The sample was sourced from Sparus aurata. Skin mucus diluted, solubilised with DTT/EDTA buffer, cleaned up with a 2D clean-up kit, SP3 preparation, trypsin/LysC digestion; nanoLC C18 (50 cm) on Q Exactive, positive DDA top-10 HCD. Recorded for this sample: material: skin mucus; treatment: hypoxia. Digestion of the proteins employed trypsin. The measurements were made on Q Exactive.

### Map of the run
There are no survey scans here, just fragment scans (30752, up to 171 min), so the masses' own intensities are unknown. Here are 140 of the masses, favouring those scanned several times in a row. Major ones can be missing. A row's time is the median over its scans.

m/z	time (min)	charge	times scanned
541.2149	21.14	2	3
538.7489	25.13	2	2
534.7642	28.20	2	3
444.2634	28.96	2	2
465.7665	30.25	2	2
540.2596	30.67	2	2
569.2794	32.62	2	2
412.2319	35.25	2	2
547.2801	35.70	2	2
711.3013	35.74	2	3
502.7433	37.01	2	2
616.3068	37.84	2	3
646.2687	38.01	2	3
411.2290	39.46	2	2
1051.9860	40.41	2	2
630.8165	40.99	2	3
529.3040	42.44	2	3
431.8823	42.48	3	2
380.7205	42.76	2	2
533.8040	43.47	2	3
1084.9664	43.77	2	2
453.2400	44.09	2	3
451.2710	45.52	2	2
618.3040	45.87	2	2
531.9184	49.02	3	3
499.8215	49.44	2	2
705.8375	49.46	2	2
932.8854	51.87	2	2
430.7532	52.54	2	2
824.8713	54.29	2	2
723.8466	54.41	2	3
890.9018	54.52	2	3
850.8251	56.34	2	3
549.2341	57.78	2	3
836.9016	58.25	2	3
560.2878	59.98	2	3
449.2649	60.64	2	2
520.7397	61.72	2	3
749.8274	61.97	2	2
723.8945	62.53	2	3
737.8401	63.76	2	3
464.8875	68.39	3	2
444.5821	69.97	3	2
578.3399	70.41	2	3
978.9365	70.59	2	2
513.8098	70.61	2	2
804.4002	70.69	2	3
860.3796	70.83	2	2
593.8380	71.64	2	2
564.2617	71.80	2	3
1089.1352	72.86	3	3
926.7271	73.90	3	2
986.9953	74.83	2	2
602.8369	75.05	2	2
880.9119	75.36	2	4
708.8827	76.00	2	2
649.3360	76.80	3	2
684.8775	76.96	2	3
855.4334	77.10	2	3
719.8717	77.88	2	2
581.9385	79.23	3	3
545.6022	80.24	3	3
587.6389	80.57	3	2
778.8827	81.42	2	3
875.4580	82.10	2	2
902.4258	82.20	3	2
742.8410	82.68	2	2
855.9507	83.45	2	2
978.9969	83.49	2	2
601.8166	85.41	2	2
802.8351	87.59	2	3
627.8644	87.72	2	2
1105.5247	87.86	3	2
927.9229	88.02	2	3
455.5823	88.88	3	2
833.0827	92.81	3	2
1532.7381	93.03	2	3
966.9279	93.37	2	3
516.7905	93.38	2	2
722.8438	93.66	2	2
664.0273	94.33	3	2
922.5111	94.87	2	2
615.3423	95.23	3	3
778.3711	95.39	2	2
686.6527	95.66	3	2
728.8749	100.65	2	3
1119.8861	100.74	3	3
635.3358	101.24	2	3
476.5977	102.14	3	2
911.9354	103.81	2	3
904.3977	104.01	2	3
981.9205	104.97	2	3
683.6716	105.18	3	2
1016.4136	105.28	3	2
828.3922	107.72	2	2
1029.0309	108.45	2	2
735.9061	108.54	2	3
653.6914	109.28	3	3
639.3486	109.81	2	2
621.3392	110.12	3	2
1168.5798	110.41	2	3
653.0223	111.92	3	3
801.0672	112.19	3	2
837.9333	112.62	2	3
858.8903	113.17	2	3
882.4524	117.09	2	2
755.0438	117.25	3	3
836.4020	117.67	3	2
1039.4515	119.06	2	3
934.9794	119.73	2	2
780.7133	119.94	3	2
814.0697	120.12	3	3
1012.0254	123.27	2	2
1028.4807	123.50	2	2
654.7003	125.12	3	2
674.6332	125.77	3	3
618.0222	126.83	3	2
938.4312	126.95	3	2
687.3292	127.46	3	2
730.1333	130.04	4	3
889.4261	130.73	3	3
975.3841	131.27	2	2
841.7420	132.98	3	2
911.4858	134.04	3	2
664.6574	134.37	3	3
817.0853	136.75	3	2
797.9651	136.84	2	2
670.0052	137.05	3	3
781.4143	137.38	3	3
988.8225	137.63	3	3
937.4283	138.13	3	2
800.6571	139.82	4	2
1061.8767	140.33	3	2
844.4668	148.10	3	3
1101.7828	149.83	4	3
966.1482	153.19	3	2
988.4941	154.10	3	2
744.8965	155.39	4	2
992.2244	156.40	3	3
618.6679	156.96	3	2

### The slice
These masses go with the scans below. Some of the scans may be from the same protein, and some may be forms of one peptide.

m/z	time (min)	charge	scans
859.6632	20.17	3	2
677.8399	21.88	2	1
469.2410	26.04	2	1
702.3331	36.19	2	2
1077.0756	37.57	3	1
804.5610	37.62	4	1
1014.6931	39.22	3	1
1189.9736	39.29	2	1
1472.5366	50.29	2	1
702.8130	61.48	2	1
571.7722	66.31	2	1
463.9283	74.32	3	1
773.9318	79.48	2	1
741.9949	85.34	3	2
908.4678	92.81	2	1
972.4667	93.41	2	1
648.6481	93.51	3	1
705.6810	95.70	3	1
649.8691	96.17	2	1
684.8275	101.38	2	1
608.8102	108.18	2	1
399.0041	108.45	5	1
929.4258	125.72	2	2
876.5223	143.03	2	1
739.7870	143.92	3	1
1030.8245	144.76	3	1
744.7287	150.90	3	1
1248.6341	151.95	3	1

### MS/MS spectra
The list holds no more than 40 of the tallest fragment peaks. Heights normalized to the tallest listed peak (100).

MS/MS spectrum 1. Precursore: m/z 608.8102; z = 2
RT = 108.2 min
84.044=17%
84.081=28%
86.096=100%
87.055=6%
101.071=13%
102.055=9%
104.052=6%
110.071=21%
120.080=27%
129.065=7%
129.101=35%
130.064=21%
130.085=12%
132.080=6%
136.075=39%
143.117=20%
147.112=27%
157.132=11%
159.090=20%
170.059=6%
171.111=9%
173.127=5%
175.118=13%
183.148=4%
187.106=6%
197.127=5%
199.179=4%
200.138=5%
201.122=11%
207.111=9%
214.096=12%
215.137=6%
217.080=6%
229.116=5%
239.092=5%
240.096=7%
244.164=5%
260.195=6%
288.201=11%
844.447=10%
Fragment assignments:
m/z 147.11: y1 +K
m/z 260.20: y2 +L
m/z 844.45: y7
m/z 129.10: y1-H2O
m/z 130.09: y1-NH3
m/z 84.04: immonium Q-NH3
m/z 84.08: immonium K-NH3
m/z 86.10: immonium L/I
m/z 87.06: immonium N
m/z 101.07: immonium Q
m/z 159.09: immonium W
Match: WWDNLQNLK (probable)
Protein: isopentenyl-diphosphate Delta-isomerase (IDI1, A0A671Z182)

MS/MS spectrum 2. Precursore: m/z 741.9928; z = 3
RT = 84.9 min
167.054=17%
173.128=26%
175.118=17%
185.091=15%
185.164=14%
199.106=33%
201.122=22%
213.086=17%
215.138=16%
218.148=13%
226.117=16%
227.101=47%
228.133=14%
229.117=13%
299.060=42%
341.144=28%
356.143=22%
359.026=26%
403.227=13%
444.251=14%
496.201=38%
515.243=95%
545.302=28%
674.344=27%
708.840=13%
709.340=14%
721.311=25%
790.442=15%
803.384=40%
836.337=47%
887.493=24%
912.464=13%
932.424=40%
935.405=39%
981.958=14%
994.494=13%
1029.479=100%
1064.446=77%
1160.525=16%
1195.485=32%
Fragment assignments:
m/z 218.15: y2 +AK
m/z 403.23: y4 +NA
m/z 545.30: y6 +AA
m/z 674.34: y7 +E
m/z 803.38: y8 +E
m/z 932.42: y9 +E
m/z 1029.48: y10 +P
m/z 515.24: y10++
m/z 1160.53: y11 +M
m/z 213.09: b2 +DP
m/z 496.20: b5 +GPE
m/z 721.31: b7 +PQ
m/z 836.34: b8 +D
m/z 935.41: b9 +V
m/z 1064.45: b10 +E
m/z 1195.49: b11 +M
m/z 201.12: y2-NH3
m/z 185.09: a2
m/z 199.11: PE-CO internal
m/z 226.12: PQ internal
m/z 227.10: PE internal
m/z 229.12: VE internal
m/z 341.14: PQD internal
m/z 356.14: PEE internal
Match: DPGPEPQDVEMPEEEAANAAK (probable)
Protein: 26S proteasome non-ATPase regulatory subunit 3 (PSMD3, A0A671WHM3)

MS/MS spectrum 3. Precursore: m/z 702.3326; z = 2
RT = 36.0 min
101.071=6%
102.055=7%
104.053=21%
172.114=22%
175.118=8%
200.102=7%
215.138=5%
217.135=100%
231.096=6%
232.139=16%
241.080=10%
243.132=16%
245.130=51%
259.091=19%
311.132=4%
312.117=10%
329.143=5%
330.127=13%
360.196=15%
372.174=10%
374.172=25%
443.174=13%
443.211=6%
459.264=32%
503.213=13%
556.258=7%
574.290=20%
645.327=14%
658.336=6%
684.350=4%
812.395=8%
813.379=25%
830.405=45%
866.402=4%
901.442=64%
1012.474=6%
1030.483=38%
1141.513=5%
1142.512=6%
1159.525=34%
Fragment assignments:
m/z 175.12: y1 +R
m/z 232.14: y2 +G
m/z 360.20: y3 +Q
m/z 459.26: y4 +V
m/z 574.29: y5 +D
m/z 645.33: y6 +A
m/z 830.41: y8 +QG
m/z 901.44: y9 +A
m/z 1030.48: y10 +E
m/z 1159.53: y11 +E
m/z 245.13: b2 +ML
m/z 374.17: b3 +E
m/z 503.21: b4 +E
m/z 812.40: y8-H2O
m/z 813.38: y8-NH3
m/z 1012.47: y10-H2O
m/z 1141.51: y11-H2O
m/z 217.14: a2
m/z 200.10: AQ internal
m/z 215.14: LE-CO internal
m/z 231.10: EE-CO internal
m/z 241.08: EE-H2O internal
m/z 243.13: LE internal
m/z 259.09: EE internal
m/z 311.13: EAQ-H2O internal
m/z 312.12: EEA-H2O internal
m/z 329.14: EAQ internal
m/z 330.13: EEA internal
m/z 372.17: LEE internal
m/z 443.21: LEEA internal
m/z 101.07: immonium Q
m/z 102.06: immonium E
m/z 104.05: immonium M
m/z 1142.51: y11-H2O isotope
Match: MLEEAQGADVQGR (secure)
Protein: Nucleolin (ncl, A0A671Z3U5)

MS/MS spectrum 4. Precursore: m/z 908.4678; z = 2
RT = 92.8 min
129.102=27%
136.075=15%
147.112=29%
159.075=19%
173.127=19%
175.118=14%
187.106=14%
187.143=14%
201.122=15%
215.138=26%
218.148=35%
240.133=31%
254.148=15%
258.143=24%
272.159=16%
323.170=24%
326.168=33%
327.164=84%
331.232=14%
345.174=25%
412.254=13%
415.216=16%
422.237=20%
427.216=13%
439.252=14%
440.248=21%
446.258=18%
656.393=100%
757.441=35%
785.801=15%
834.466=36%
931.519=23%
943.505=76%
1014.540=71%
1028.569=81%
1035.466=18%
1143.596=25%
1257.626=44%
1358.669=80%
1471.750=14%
Fragment assignments:
m/z 147.11: y1 +K
m/z 218.15: y2 +A
m/z 331.23: y3 +I
m/z 446.26: y4 +D
m/z 656.39: y6 +PL
m/z 757.44: y7 +T
m/z 943.51: y9 +GE
m/z 1014.54: y10 +A
m/z 1257.63: y12 +NE
m/z 1358.67: y13 +T
m/z 1471.75: y14 +I
m/z 159.08: b2 +AS
m/z 258.14: b3 +V
m/z 345.17: b4 +S
m/z 129.10: y1-H2O
m/z 201.12: y2-NH3
m/z 240.13: b3-H2O
m/z 327.16: b4-H2O
m/z 440.25: b5-H2O
m/z 187.11: SV internal
m/z 187.14: IT-CO internal
m/z 215.14: IT internal
m/z 326.17: PLD internal
m/z 427.22: TPLD internal
m/z 439.25: PLDI internal
Match: ASVSITNEAGETPLDIAK (secure)
Protein: ArfGAP with SH3 domain, ankyrin repeat and PH domain 2b (asap2b, A0A671VZ50)

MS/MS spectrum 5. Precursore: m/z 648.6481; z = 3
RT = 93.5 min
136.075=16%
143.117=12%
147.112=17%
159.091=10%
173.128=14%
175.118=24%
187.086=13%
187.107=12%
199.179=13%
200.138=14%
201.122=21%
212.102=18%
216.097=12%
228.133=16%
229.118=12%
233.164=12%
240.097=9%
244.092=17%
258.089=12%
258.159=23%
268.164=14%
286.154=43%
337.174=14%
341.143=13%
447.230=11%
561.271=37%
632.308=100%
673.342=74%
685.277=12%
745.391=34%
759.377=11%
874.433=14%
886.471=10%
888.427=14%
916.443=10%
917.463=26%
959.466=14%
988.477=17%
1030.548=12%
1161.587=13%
Fragment assignments:
m/z 175.12: y1 +R
m/z 673.34: y5
m/z 337.17: y5++
m/z 888.43: y7 +SQ
m/z 959.47: y8 +A
m/z 187.11: b2 +VS
m/z 268.16: b3-H2O
Match: VSVVDIDPC(cam)ASQPC(cam)QLR (probable)
Protein: NPC intracellular cholesterol transporter 2 (NPC2, A0A671U8U5)
Probably co-isolated: VWLDPNETNEIANANSR [z=3] - b2 286.15, y4 447.23, y5 561.27, y6 632.31, y7 745.39, y8 874.43, y9 988.48

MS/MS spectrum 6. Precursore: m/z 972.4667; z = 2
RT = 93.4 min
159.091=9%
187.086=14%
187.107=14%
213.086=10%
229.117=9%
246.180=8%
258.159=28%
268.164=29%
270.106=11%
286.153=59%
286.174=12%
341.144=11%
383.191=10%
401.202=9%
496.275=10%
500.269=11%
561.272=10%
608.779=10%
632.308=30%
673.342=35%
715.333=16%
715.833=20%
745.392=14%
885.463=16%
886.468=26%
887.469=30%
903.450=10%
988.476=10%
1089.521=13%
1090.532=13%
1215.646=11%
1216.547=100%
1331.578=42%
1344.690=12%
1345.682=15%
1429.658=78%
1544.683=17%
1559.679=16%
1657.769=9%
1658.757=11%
Fragment assignments:
m/z 673.34: y5
m/z 1216.55: y10
m/z 608.78: y10++
m/z 1331.58: y11 +D
m/z 1559.68: y13 +DI
m/z 1658.76: y14 +V
m/z 187.11: b2 +VS
m/z 286.17: b3 +V
m/z 500.27: b5 +VD
m/z 268.16: b3-H2O
m/z 401.20: SVVD internal
Match: VSVVDIDPC(cam)ASQPC(cam)QLR (probable)
Protein: NPC intracellular cholesterol transporter 2 (NPC2, A0A671U8U5)
Probably co-isolated: VWLDPNETNEIANANSR [z=2] - b2 286.15, y5 561.27, y6 632.31, y7 745.39, y9 988.48, y10 1089.52, y13 1429.66, y14 1544.68, y15 1657.77

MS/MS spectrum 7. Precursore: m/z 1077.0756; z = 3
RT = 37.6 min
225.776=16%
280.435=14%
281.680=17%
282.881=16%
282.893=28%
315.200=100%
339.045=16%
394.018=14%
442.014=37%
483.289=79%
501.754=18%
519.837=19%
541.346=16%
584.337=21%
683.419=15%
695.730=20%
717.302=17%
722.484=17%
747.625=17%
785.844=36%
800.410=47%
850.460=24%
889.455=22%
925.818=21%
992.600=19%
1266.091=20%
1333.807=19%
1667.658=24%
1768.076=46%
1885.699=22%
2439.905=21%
Fragment assignments:
m/z 315.20: y3 +PAK
m/z 483.29: y5 +PA
m/z 584.34: y6 +T
m/z 800.41: y8 +DT
Match: AAKEESEDEDDDDEDDSEEEM(ox)DTTPAPAK (uncertain)
Protein: Nucleolin (ncl, A0A671Z3U5), if the peptide is right

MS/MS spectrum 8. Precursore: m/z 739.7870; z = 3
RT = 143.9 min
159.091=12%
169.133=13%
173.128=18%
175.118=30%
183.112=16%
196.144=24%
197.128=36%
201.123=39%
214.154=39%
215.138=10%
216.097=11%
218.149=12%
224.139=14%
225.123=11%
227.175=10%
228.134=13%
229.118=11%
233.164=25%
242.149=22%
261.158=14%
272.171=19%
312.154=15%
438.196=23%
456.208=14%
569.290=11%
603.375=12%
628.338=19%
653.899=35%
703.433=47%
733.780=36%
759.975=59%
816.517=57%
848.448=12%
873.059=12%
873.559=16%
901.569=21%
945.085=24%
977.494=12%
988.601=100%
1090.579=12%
Fragment assignments:
m/z 175.12: y1 +R
m/z 603.38: y11++
m/z 653.90: y12++ +T
m/z 703.43: y13++ +V
m/z 759.98: y14++ +L
m/z 816.52: y15++ +L
m/z 873.06: y16++ +L
m/z 901.57: y17++ +G
m/z 945.09: y18++ +S
m/z 988.60: y19++ +S
m/z 242.15: b2 +QL
m/z 224.14: b2-H2O
m/z 225.12: b2-NH3
m/z 312.15: b3-NH3
m/z 456.21: b5-NH3
m/z 569.29: b6-NH3
m/z 214.15: a2
m/z 733.78: p-H2O+++
m/z 169.13: VP-CO internal
m/z 173.13: LS-CO internal
m/z 183.11: LS-H2O internal
m/z 197.13: VP internal
m/z 201.12: LS internal
m/z 227.18: LL internal
m/z 228.13: LN internal
m/z 873.56: y16++ isotope
Match: QLSSGLLLVTGPLALNRVPLR (secure)
Protein: Large ribosomal subunit protein eL6 (RPL6, A0A671YLF6)

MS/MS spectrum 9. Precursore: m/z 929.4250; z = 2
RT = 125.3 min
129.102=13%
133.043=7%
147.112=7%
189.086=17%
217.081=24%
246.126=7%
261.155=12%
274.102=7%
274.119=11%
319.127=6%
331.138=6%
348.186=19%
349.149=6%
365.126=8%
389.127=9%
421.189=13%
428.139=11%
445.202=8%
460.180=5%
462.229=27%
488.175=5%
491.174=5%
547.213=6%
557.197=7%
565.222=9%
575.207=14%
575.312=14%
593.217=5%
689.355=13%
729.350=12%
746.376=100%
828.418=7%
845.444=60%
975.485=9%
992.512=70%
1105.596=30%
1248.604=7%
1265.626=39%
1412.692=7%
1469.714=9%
Fragment assignments:
m/z 147.11: y1 +K
m/z 261.16: y2 +N
m/z 348.19: y3 +S
m/z 462.23: y4 +N
m/z 575.31: y5 +L
m/z 689.36: y6 +N
m/z 746.38: y7 +G
m/z 845.44: y8 +V
m/z 992.51: y9 +F
m/z 1105.60: y10 +L
m/z 1265.63: y11 +C(cam)
m/z 1412.69: y12 +F
m/z 1469.71: y13 +G
m/z 217.08: b2 +SE
m/z 274.10: b3 +G
m/z 389.13: b4 +D
m/z 593.22: b6 +GF
m/z 129.10: y1-H2O
m/z 445.20: y4-NH3
m/z 729.35: y7-NH3
m/z 828.42: y8-NH3
m/z 975.49: y9-NH3
m/z 1248.60: y11-NH3
m/z 428.14: b5-H2O
m/z 575.21: b6-H2O
m/z 189.09: a2
m/z 565.22: a6
m/z 246.13: C(cam)L-CO internal
m/z 274.12: C(cam)L internal
m/z 365.13: GFC(cam) internal
m/z 421.19: FC(cam)L internal
m/z 133.04: immonium C(cam)
Match: SEGDGFC(cam)LFVGNLNSNK (secure)
Protein: Nucleolin (ncl, A0A671Z3U5)

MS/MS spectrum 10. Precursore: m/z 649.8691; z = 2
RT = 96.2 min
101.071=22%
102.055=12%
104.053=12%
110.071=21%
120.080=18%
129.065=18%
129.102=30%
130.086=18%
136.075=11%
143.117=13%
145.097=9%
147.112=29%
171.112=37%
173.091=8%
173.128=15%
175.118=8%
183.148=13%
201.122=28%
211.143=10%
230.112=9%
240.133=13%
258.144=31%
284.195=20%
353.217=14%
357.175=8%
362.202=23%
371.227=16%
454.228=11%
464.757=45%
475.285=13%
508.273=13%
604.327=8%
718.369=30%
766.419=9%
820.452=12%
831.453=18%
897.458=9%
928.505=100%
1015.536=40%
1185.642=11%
Fragment assignments:
m/z 147.11: y1 +K
m/z 362.20: y3 +SQ
m/z 475.29: y4 +L
m/z 604.33: y5 +E
m/z 718.37: y6 +N
m/z 831.45: y7 +L
m/z 928.51: y8 +P
m/z 464.76: y8++
m/z 1015.54: y9 +S
m/z 508.27: y9++
m/z 1185.64: y11 +GL
m/z 171.11: b2 +LG
m/z 284.20: b3 +L
m/z 371.23: b4 +S
m/z 129.10: y1-H2O
m/z 130.09: y1-NH3
m/z 258.14: y2-NH3
m/z 353.22: b4-H2O
m/z 143.12: a2
m/z 173.13: LS-CO internal
m/z 183.15: PL-CO internal
m/z 201.12: LS internal
m/z 211.14: PL internal
m/z 357.18: LNE internal
m/z 454.23: PLNE internal
m/z 101.07: immonium Q
m/z 102.06: immonium E
Match: LGLSPLNELSQK (secure)
Protein: Tpd52 like 2b (TPD52L2, A0A671Z1E7)

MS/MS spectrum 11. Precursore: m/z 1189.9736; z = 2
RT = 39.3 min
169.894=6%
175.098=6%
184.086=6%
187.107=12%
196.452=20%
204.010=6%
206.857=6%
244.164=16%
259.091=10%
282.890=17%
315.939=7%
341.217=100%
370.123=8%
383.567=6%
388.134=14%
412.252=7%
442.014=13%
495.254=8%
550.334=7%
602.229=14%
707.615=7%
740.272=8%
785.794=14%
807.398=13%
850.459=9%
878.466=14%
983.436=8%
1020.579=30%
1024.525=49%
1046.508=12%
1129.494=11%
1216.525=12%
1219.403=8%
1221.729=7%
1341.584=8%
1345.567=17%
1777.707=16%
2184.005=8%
Fragment assignments:
m/z 244.16: y2 +PK
m/z 341.22: y3 +P
m/z 412.25: y4 +A
m/z 1129.49: y11
m/z 1216.53: y12 +S
m/z 1345.57: y13 +E
m/z 1777.71: y17
m/z 602.23: b5
m/z 187.11: a2
m/z 370.12: EEE-H2O internal
m/z 388.13: EEE internal
Match: DVEEESSEEESSDGEEEAAPPK (probable)
Protein: Nucleolin (ncl, A0A671Z3U5)

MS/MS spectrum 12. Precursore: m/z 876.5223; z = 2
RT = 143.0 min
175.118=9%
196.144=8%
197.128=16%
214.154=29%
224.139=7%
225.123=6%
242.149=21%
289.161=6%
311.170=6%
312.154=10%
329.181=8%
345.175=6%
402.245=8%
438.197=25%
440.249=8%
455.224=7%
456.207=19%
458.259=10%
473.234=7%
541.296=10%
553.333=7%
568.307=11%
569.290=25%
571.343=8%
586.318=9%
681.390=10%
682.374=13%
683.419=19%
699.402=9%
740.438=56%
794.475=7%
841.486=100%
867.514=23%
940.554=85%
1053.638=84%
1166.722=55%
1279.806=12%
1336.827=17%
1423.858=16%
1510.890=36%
Fragment assignments:
m/z 175.12: y1 +R
m/z 289.16: y2 +N
m/z 402.25: y3 +L
m/z 683.42: y6 +PLA
m/z 740.44: y7 +G
m/z 841.49: y8 +T
m/z 940.55: y9 +V
m/z 1053.64: y10 +L
m/z 1166.72: y11 +L
m/z 1279.81: y12 +L
m/z 1336.83: y13 +G
m/z 1423.86: y14 +S
m/z 1510.89: y15 +S
m/z 242.15: b2 +QL
m/z 329.18: b3 +S
m/z 473.23: b5 +SG
m/z 586.32: b6 +L
m/z 699.40: b7 +L
m/z 224.14: b2-H2O
m/z 225.12: b2-NH3
m/z 311.17: b3-H2O
m/z 312.15: b3-NH3
m/z 455.22: b5-H2O
m/z 456.21: b5-NH3
m/z 568.31: b6-H2O
m/z 569.29: b6-NH3
m/z 681.39: b7-H2O
m/z 682.37: b7-NH3
m/z 794.48: b8-H2O
m/z 214.15: a2
m/z 867.51: p-H2O++
m/z 345.18: LSSG internal
Match: QLSSGLLLVTGPLALNR (secure)
Protein: Large ribosomal subunit protein eL6 (RPL6, A0A671YLF6)

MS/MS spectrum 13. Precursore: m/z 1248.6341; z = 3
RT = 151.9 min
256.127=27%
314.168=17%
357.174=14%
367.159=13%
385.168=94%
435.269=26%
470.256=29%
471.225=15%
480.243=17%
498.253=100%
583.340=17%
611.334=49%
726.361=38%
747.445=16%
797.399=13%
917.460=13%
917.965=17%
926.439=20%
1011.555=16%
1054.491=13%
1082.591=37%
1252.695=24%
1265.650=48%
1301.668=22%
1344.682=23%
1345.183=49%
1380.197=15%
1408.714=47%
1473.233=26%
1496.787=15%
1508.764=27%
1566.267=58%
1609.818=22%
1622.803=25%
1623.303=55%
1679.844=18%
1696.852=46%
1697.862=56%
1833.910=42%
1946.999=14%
Fragment assignments: -
Match: no reliable match

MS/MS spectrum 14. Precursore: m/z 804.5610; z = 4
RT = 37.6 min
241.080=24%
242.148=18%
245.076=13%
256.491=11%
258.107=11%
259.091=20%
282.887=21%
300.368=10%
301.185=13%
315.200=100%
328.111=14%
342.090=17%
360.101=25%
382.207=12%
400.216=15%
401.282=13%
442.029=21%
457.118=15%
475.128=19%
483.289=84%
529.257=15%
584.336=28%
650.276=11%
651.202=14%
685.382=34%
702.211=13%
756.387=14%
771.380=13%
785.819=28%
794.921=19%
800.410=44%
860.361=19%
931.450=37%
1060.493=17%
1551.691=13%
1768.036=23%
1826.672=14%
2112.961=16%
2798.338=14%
Fragment assignments:
m/z 315.20: y3 +PAK
m/z 483.29: y5 +PA
m/z 242.15: y5++
m/z 584.34: y6 +T
m/z 685.38: y7 +T
m/z 800.41: y8 +D
m/z 931.45: y9 +M
m/z 1060.49: y10 +E
m/z 400.22: b4
m/z 529.26: b5 +E
m/z 860.36: b8 +SED
m/z 382.21: b4-H2O
m/z 241.08: EE-H2O internal
m/z 245.08: ED internal
m/z 259.09: EE internal
m/z 342.09: DED-H2O internal
m/z 360.10: DED internal
m/z 475.13: DEDD internal
Match: AAKEESEDEDDDDEDDSEEEMDTTPAPAK picked at isotope +2 (probable)
Protein: Nucleolin (ncl, A0A671Z3U5)

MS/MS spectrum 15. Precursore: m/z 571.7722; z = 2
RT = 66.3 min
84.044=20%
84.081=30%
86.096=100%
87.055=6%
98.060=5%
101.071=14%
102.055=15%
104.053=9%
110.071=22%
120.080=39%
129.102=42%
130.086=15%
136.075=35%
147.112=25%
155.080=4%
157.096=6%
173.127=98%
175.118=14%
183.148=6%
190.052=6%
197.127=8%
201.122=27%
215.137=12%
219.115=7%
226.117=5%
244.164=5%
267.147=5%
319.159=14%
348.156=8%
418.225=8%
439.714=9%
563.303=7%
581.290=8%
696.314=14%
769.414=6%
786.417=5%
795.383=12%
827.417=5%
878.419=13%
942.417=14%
Fragment assignments:
m/z 147.11: y1 +K
m/z 319.16: y3 +GD
m/z 418.23: y4 +V
m/z 581.29: y5 +Y
m/z 696.31: y6 +D
m/z 795.38: y7 +V
m/z 942.42: y8 +M(ox)
m/z 201.12: b2 +SI
m/z 348.16: b3 +M(ox)
m/z 129.10: y1-H2O
m/z 130.09: y1-NH3
m/z 878.42: y8-CH4SO
m/z 173.13: a2
m/z 157.10: VG internal
m/z 84.08: immonium K-NH3
m/z 86.10: immonium L/I
m/z 104.05: immonium M
m/z 136.08: immonium Y
Match: SIM(ox)VDYVGDK (secure)
Protein: Nucleolin (ncl, A0A671Z3U5)

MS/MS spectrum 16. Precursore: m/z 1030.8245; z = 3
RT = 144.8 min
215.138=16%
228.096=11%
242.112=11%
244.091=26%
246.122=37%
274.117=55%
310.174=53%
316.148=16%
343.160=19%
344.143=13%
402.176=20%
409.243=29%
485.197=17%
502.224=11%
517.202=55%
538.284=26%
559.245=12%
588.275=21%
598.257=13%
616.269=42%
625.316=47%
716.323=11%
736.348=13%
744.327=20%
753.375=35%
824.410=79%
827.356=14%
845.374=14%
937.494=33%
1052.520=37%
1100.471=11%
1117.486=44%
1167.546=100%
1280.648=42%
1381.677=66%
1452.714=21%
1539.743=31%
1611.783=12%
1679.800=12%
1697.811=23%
Fragment assignments:
m/z 310.17: y2 +YK
m/z 409.24: y3 +V
m/z 538.28: y4 +E
m/z 625.32: y5 +S
m/z 753.38: y6 +Q
m/z 824.41: y7 +A
m/z 937.49: y8 +I
m/z 1052.52: y9 +D
m/z 1167.55: y10 +D
m/z 1381.68: y12 +TL
m/z 1452.71: y13 +A
m/z 1539.74: y14 +S
m/z 1697.81: y16 +SA
m/z 274.12: b2 +SW
m/z 402.18: b3 +Q
m/z 517.20: b4 +D
m/z 616.27: b5 +V
m/z 744.33: b6 +Q
m/z 845.37: b7 +T
m/z 1117.49: b10 +SNA
m/z 736.35: y6-NH3
m/z 1679.80: y16-H2O
m/z 598.26: b5-H2O
m/z 827.36: b7-H2O
m/z 246.12: a2
m/z 588.28: a5
m/z 215.14: TL internal
m/z 244.09: QD internal
m/z 316.15: SEV internal
m/z 343.16: QDV internal
m/z 344.14: LDD internal
Match: SWQDVQTSNAYLSASATLDDIAQSEVYK (secure)
Protein: Tpd52 like 2b (TPD52L2, A0A671Z1E7)

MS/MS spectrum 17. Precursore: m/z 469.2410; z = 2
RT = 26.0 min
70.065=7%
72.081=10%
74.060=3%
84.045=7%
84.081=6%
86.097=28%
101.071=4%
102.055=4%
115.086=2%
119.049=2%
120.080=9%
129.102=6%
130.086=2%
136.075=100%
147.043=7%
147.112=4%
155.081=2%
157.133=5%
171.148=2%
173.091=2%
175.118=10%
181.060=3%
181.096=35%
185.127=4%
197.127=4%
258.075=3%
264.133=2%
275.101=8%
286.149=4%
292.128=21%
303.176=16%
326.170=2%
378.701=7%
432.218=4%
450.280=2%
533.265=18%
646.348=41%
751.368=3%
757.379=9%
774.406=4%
Fragment assignments:
m/z 175.12: y1 +R
m/z 303.18: y2 +Q
m/z 432.22: y3 +E
m/z 533.27: y4 +T
m/z 646.35: y5 +L
m/z 774.41: y6 +Q
m/z 292.13: b2 +YQ
m/z 286.15: y2-NH3
m/z 757.38: y6-NH3
m/z 378.70: y6-H2O++
m/z 275.10: b2-NH3
m/z 264.13: a2
m/z 74.06: immonium T
m/z 84.05: immonium E-H2O
m/z 86.10: immonium L/I
m/z 101.07: immonium Q
m/z 102.06: immonium E
m/z 136.08: immonium Y
Match: YQLTEQR (secure)
Protein: Large ribosomal subunit protein eL6 (RPL6, A0A671YLF6)

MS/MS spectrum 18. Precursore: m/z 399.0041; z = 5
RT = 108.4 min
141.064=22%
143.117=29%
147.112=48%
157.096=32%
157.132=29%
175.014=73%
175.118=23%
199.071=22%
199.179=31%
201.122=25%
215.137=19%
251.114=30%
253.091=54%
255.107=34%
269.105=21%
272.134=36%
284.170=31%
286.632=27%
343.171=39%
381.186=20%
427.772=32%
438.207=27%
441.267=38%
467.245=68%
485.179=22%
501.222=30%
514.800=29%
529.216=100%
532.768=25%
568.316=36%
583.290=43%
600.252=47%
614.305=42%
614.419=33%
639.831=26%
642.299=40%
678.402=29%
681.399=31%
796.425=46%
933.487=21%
Fragment assignments:
m/z 147.11: y1 +K
m/z 284.17: y2 +H
m/z 568.32: y5 +GLN
m/z 681.40: y6 +I
m/z 796.43: y7 +D
m/z 933.49: y8 +H
m/z 467.25: y8++
m/z 532.77: y9++ +M
m/z 583.29: y10++ +T
m/z 639.83: y11++ +L
m/z 343.17: b3 +ADR
m/z 600.25: b5 +PC(cam)
m/z 381.19: y3-NH3
m/z 485.18: TMHD internal
m/z 529.22: DRPC(cam) internal
Match: ADRPC(cam)ILTMHDIGLNHK (secure)
Protein: N-myc downstream regulated 1a (NDRG1, A0A671YEM3)

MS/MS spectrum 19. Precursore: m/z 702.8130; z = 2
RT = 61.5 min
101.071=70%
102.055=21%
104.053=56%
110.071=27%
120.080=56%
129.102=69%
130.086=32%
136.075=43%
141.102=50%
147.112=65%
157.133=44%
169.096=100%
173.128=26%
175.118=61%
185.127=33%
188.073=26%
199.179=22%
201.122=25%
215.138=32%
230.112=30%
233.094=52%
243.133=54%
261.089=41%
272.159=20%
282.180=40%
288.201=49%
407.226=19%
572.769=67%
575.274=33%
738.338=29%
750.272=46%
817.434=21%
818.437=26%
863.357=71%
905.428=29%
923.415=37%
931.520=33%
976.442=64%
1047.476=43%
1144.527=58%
Fragment assignments:
m/z 147.11: y1 +K
m/z 750.27: y6
m/z 863.36: y7 +I
m/z 976.44: y8 +L
m/z 1047.48: y9 +A
m/z 1144.53: y10 +P
m/z 572.77: y10++
m/z 261.09: b2 +ME
m/z 129.10: y1-H2O
m/z 130.09: y1-NH3
m/z 233.09: a2
m/z 282.18: PAL internal
m/z 102.06: immonium E
m/z 104.05: immonium M
Match: MEPALIEDDEDK (secure)
Protein: Symplekin scaffold protein (SYMPK, A0A671V4Z1)

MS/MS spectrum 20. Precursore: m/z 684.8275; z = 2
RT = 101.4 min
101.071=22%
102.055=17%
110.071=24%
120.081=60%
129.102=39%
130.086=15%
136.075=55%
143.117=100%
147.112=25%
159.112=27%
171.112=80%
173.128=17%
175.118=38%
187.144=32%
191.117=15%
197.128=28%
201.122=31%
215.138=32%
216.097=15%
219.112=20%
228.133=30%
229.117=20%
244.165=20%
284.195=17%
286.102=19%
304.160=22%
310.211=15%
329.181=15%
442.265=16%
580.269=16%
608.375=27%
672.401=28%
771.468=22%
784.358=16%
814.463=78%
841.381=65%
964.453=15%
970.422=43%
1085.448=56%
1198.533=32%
Fragment assignments:
m/z 175.12: y1 +R
m/z 304.16: y2 +E
m/z 580.27: y4 +FE
m/z 784.36: y6 +GF
m/z 841.38: y7 +G
m/z 970.42: y8 +E
m/z 1085.45: y9 +D
m/z 1198.53: y10 +L
m/z 171.11: b2 +AV
m/z 284.20: b3 +L
m/z 143.12: a2
m/z 201.12: LD-CO internal
m/z 229.12: LD internal
m/z 102.06: immonium E
m/z 120.08: immonium F
Match: AVLDEGGFFEER (secure)
Protein: PDZ and LIM domain protein 7 (PDLIM7, A0A671UTD6)

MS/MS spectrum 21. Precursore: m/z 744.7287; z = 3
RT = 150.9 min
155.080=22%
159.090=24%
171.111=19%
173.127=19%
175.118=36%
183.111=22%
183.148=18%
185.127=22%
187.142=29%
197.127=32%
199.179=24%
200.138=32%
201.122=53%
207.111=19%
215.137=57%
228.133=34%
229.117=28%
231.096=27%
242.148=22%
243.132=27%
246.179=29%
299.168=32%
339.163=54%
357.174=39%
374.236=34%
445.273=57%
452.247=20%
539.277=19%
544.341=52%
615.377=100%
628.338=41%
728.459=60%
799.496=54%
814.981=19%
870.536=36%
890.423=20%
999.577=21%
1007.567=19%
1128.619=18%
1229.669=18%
Fragment assignments:
m/z 246.18: y2 +VK
m/z 374.24: y4 +GA
m/z 445.27: y5 +A
m/z 544.34: y6 +V
m/z 615.38: y7 +A
m/z 728.46: y8 +L
m/z 799.50: y9 +A
m/z 870.54: y10 +A
m/z 999.58: y11 +E
m/z 1128.62: y12 +E
m/z 1229.67: y13 +T
m/z 243.13: b2 +EL
m/z 357.17: b3 +N
m/z 890.42: b8
m/z 339.16: b3-H2O
m/z 452.25: b4-H2O
m/z 539.28: b5-H2O
m/z 215.14: a2
m/z 171.11: AV internal
m/z 173.13: LS-CO internal
m/z 183.11: LS-H2O internal
m/z 185.13: AL internal
m/z 200.14: LN-CO internal
m/z 201.12: LS internal
m/z 228.13: LN internal
m/z 231.10: TE internal
m/z 242.15: AVA internal
m/z 299.17: AVAG internal
Match: ELNLSFGEITEEAALAVAGAVK (secure)
Protein: Ran GTPase-activating protein 1 (RANGAP1, A0A671W4I6)

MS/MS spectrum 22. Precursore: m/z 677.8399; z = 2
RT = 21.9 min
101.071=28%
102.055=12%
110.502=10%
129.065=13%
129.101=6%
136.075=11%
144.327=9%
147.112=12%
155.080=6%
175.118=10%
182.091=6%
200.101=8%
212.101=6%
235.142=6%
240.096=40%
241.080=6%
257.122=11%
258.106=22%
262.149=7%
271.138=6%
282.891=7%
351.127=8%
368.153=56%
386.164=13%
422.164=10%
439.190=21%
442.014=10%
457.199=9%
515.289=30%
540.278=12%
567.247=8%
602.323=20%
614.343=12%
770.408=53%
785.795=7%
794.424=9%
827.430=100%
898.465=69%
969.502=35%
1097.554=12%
Fragment assignments: -
Match: no peptide assigned

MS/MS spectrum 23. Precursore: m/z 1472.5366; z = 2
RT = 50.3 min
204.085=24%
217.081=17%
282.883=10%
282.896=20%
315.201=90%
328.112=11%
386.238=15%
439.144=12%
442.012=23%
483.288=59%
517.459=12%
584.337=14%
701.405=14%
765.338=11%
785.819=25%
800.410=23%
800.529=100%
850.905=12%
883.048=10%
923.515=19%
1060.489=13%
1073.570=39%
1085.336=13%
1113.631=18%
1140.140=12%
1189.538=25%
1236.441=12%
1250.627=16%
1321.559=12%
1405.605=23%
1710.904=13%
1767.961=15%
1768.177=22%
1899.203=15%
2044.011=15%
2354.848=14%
Fragment assignments:
m/z 315.20: y3 +PAK
m/z 386.24: y4 +A
m/z 483.29: y5 +P
m/z 584.34: y6 +T
m/z 800.41: y8 +DT
m/z 1060.49: y10 +EM
m/z 1189.54: y11 +E
m/z 1405.61: y13 +SE
m/z 328.11: b3-H2O
Match: EESEDEDDDDEDDSEEEMDTTPAPAK picked at isotope +1 (probable)
Protein: Nucleolin (ncl, A0A671Z3U5)

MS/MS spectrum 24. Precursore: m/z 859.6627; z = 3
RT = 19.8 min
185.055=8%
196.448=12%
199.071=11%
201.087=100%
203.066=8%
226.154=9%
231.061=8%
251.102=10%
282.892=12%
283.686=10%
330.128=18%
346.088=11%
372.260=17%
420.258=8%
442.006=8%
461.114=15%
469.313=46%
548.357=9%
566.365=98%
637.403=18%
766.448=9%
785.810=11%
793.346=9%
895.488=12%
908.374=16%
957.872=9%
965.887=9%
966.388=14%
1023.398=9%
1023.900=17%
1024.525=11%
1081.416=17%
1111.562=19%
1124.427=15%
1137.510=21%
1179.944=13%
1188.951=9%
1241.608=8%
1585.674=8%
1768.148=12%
Fragment assignments:
m/z 372.26: y3 +PKK
m/z 469.31: y4 +P
m/z 566.37: y5 +P
m/z 283.69: y5++
m/z 637.40: y6 +A
m/z 766.45: y7 +E
m/z 895.49: y8 +E
m/z 1024.53: y9 +E
m/z 1111.56: y10 +S
m/z 1585.67: y14
m/z 793.35: y14++
m/z 908.37: y16++ +DD
m/z 965.89: y17++ +D
m/z 1023.40: y18++ +D
m/z 1124.43: y20++ +SD
m/z 1188.95: y21++ +E
m/z 201.09: b2 +AE
m/z 330.13: b3 +E
m/z 1179.94: y21-H2O++
m/z 185.06: SD-H2O internal
m/z 203.07: SD internal
m/z 226.15: PK internal
m/z 231.06: DD internal
m/z 346.09: DDD internal
m/z 420.26: PPPK internal
m/z 461.11: DDDD internal
m/z 966.39: y17++ isotope
m/z 1023.90: y18++ isotope
Match: AEESDDDDDDDDESEEEAPPPKK (secure)
Protein: Nucleolin (ncl, A0A671Z3U5)

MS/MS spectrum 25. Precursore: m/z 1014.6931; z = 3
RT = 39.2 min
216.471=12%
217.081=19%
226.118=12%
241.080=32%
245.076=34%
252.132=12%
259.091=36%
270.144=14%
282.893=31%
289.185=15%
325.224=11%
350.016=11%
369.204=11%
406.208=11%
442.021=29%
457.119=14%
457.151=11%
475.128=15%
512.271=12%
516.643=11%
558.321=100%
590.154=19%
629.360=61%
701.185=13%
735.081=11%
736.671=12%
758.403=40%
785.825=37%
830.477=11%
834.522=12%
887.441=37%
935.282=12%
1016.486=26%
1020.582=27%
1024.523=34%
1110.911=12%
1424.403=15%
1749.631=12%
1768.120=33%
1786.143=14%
Fragment assignments:
m/z 289.19: y3 +AAK
m/z 558.32: y6 +PAT
m/z 629.36: y7 +A
m/z 758.40: y8 +E
m/z 887.44: y9 +E
m/z 1016.49: y10 +E
m/z 259.09: b2 +EE
m/z 241.08: b2-H2O
m/z 457.15: b4-H2O
m/z 217.08: ES internal
m/z 245.08: ED internal
m/z 252.13: PAT-H2O internal
m/z 270.14: PAT internal
m/z 475.13: EDDD internal
Match: EESEEDDDDEDDEDDDEEEEAPATAAK (probable)
Protein: Nucleolin (ncl, A0A671Z3U5)

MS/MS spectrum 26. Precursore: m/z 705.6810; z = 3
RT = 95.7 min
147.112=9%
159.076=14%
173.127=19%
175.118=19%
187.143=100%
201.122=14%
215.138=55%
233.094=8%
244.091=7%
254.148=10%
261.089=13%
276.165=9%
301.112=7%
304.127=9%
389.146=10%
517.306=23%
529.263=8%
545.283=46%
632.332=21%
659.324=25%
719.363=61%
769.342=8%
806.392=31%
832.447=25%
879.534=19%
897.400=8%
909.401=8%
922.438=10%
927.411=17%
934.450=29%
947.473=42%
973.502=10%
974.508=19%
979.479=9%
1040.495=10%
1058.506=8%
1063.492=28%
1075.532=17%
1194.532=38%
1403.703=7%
Fragment assignments: -
Match: unidentified

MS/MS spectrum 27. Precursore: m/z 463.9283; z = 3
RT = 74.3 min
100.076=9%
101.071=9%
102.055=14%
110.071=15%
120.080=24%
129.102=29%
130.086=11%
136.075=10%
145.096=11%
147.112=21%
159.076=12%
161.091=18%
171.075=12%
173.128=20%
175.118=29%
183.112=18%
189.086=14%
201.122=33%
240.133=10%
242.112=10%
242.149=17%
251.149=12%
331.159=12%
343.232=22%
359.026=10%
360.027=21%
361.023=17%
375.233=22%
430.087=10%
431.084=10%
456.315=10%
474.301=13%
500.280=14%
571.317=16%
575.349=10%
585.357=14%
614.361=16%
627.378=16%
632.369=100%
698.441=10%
Fragment assignments:
m/z 175.12: y1 +R
m/z 375.23: y3 +IS
m/z 474.30: y4 +V
m/z 575.35: y5 +T
m/z 632.37: y6 +G
m/z 189.09: b2 +TS
m/z 331.16: b4 +AA
m/z 614.36: y6-H2O
m/z 171.08: b2-H2O
m/z 242.11: b3-H2O
m/z 161.09: a2
Match: TSAALNTVGTVISR (secure)
Protein: Tpd52 like 2b (TPD52L2, A0A671Z1E7)
Probably co-isolated: EVIELPVK [z=2] - y1 147.11, y3 343.23, y4 456.32, y5 585.36, y6 698.44

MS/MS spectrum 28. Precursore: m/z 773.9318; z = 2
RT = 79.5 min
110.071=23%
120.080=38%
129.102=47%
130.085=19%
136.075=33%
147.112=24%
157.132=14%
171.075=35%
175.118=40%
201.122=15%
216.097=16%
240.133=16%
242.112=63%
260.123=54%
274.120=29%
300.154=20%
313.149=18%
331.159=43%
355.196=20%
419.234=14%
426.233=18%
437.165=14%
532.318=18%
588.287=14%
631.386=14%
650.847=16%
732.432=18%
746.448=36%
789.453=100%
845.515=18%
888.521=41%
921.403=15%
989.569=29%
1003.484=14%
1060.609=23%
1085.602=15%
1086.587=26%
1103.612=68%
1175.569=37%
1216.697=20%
Relative to scan 27, this peptide measures about 157.09 Da heavier. Recurring here: that scan's b4 and y1. Shifted by that mass: scan 27's y3 to 532.32 (y4 here), y4 to 631.39 (y5 here), y5 to 732.43 (y6 here), y6 to 789.45 (y7 here).
Fragment assignments:
m/z 175.12: y1 +R
m/z 419.23: y3 +SR(cit)
m/z 532.32: y4 +I
m/z 631.39: y5 +V
m/z 732.43: y6 +T
m/z 789.45: y7 +G
m/z 888.52: y8 +V
m/z 989.57: y9 +T
m/z 1103.61: y10 +N
m/z 1216.70: y11 +L
m/z 260.12: b3 +TSA
m/z 331.16: b4 +A
m/z 1085.60: y10-H2O
m/z 1086.59: y10-NH3
m/z 171.08: b2-H2O
m/z 242.11: b3-H2O
m/z 313.15: b4-H2O
m/z 426.23: b5-H2O
m/z 201.12: TV internal
m/z 216.10: NT internal
Match: TSAALNTVGTVISR(cit)R (probable)
Protein: Tpd52 like 2b (TPD52L2, A0A671Z1E7)

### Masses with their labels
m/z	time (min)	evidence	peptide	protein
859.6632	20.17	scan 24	AEESDDDDDDDDESEEEAPPPKK	ncl
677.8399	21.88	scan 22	unknown	-
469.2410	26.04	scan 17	YQLTEQR	RPL6
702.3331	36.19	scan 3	MLEEAQGADVQGR	ncl
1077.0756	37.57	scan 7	AAKEESEDEDDDDEDDSEEEM(ox)DTTPAPAK (uncertain)	ncl, if the peptide is right
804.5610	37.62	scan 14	AAKEESEDEDDDDEDDSEEEMDTTPAPAK picked at isotope +2	ncl
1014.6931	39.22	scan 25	EESEEDDDDEDDEDDDEEEEAPATAAK	ncl
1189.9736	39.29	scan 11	DVEEESSEEESSDGEEEAAPPK	ncl
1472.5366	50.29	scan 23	EESEDEDDDDEDDSEEEMDTTPAPAK picked at isotope +1	ncl
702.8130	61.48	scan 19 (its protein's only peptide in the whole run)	MEPALIEDDEDK	SYMPK (rests on one peptide)
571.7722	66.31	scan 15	SIM(ox)VDYVGDK	ncl
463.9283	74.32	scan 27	TSAALNTVGTVISR	TPD52L2
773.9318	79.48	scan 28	TSAALNTVGTVISR(cit)R	TPD52L2
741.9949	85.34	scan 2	DPGPEPQDVEMPEEEAANAAK	PSMD3
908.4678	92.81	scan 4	ASVSITNEAGETPLDIAK	asap2b
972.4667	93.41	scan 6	VSVVDIDPC(cam)ASQPC(cam)QLR	NPC2
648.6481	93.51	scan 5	VSVVDIDPC(cam)ASQPC(cam)QLR	NPC2
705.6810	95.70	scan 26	unknown	-
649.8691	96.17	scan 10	LGLSPLNELSQK	TPD52L2
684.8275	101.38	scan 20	AVLDEGGFFEER	PDLIM7
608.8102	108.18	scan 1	WWDNLQNLK	IDI1
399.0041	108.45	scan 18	ADRPC(cam)ILTMHDIGLNHK	NDRG1
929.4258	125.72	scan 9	SEGDGFC(cam)LFVGNLNSNK	ncl
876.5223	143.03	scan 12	QLSSGLLLVTGPLALNR	RPL6
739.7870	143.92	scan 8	QLSSGLLLVTGPLALNRVPLR	RPL6
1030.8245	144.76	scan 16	SWQDVQTSNAYLSASATLDDIAQSEVYK	TPD52L2
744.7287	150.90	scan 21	ELNLSFGEITEEAALAVAGAVK	RANGAP1
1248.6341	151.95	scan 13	unknown	-

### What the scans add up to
- Scans 3, 9, 11, 14, 15, 23, 24 and 25: 8 peptides of Nucleolin (ncl, A0A671Z3U5). These scans cover residues 24-45, 106-128, 181-209, 220-246, 263-279 and 411-433 of its 694 residues. Scan 7 may belong here too.
- Scans 8, 12 and 17: 3 peptides of Large ribosomal subunit protein eL6 (RPL6, A0A671YLF6). These scans cover residues 173-193 and 246-252 of its 294 residues.
- Scans 10, 16, 27 and 28: 4 peptides of Tpd52 like 2b (TPD52L2, A0A671Z1E7). These scans cover residues 85-96, 100-127 and 140-154 of its 227 residues.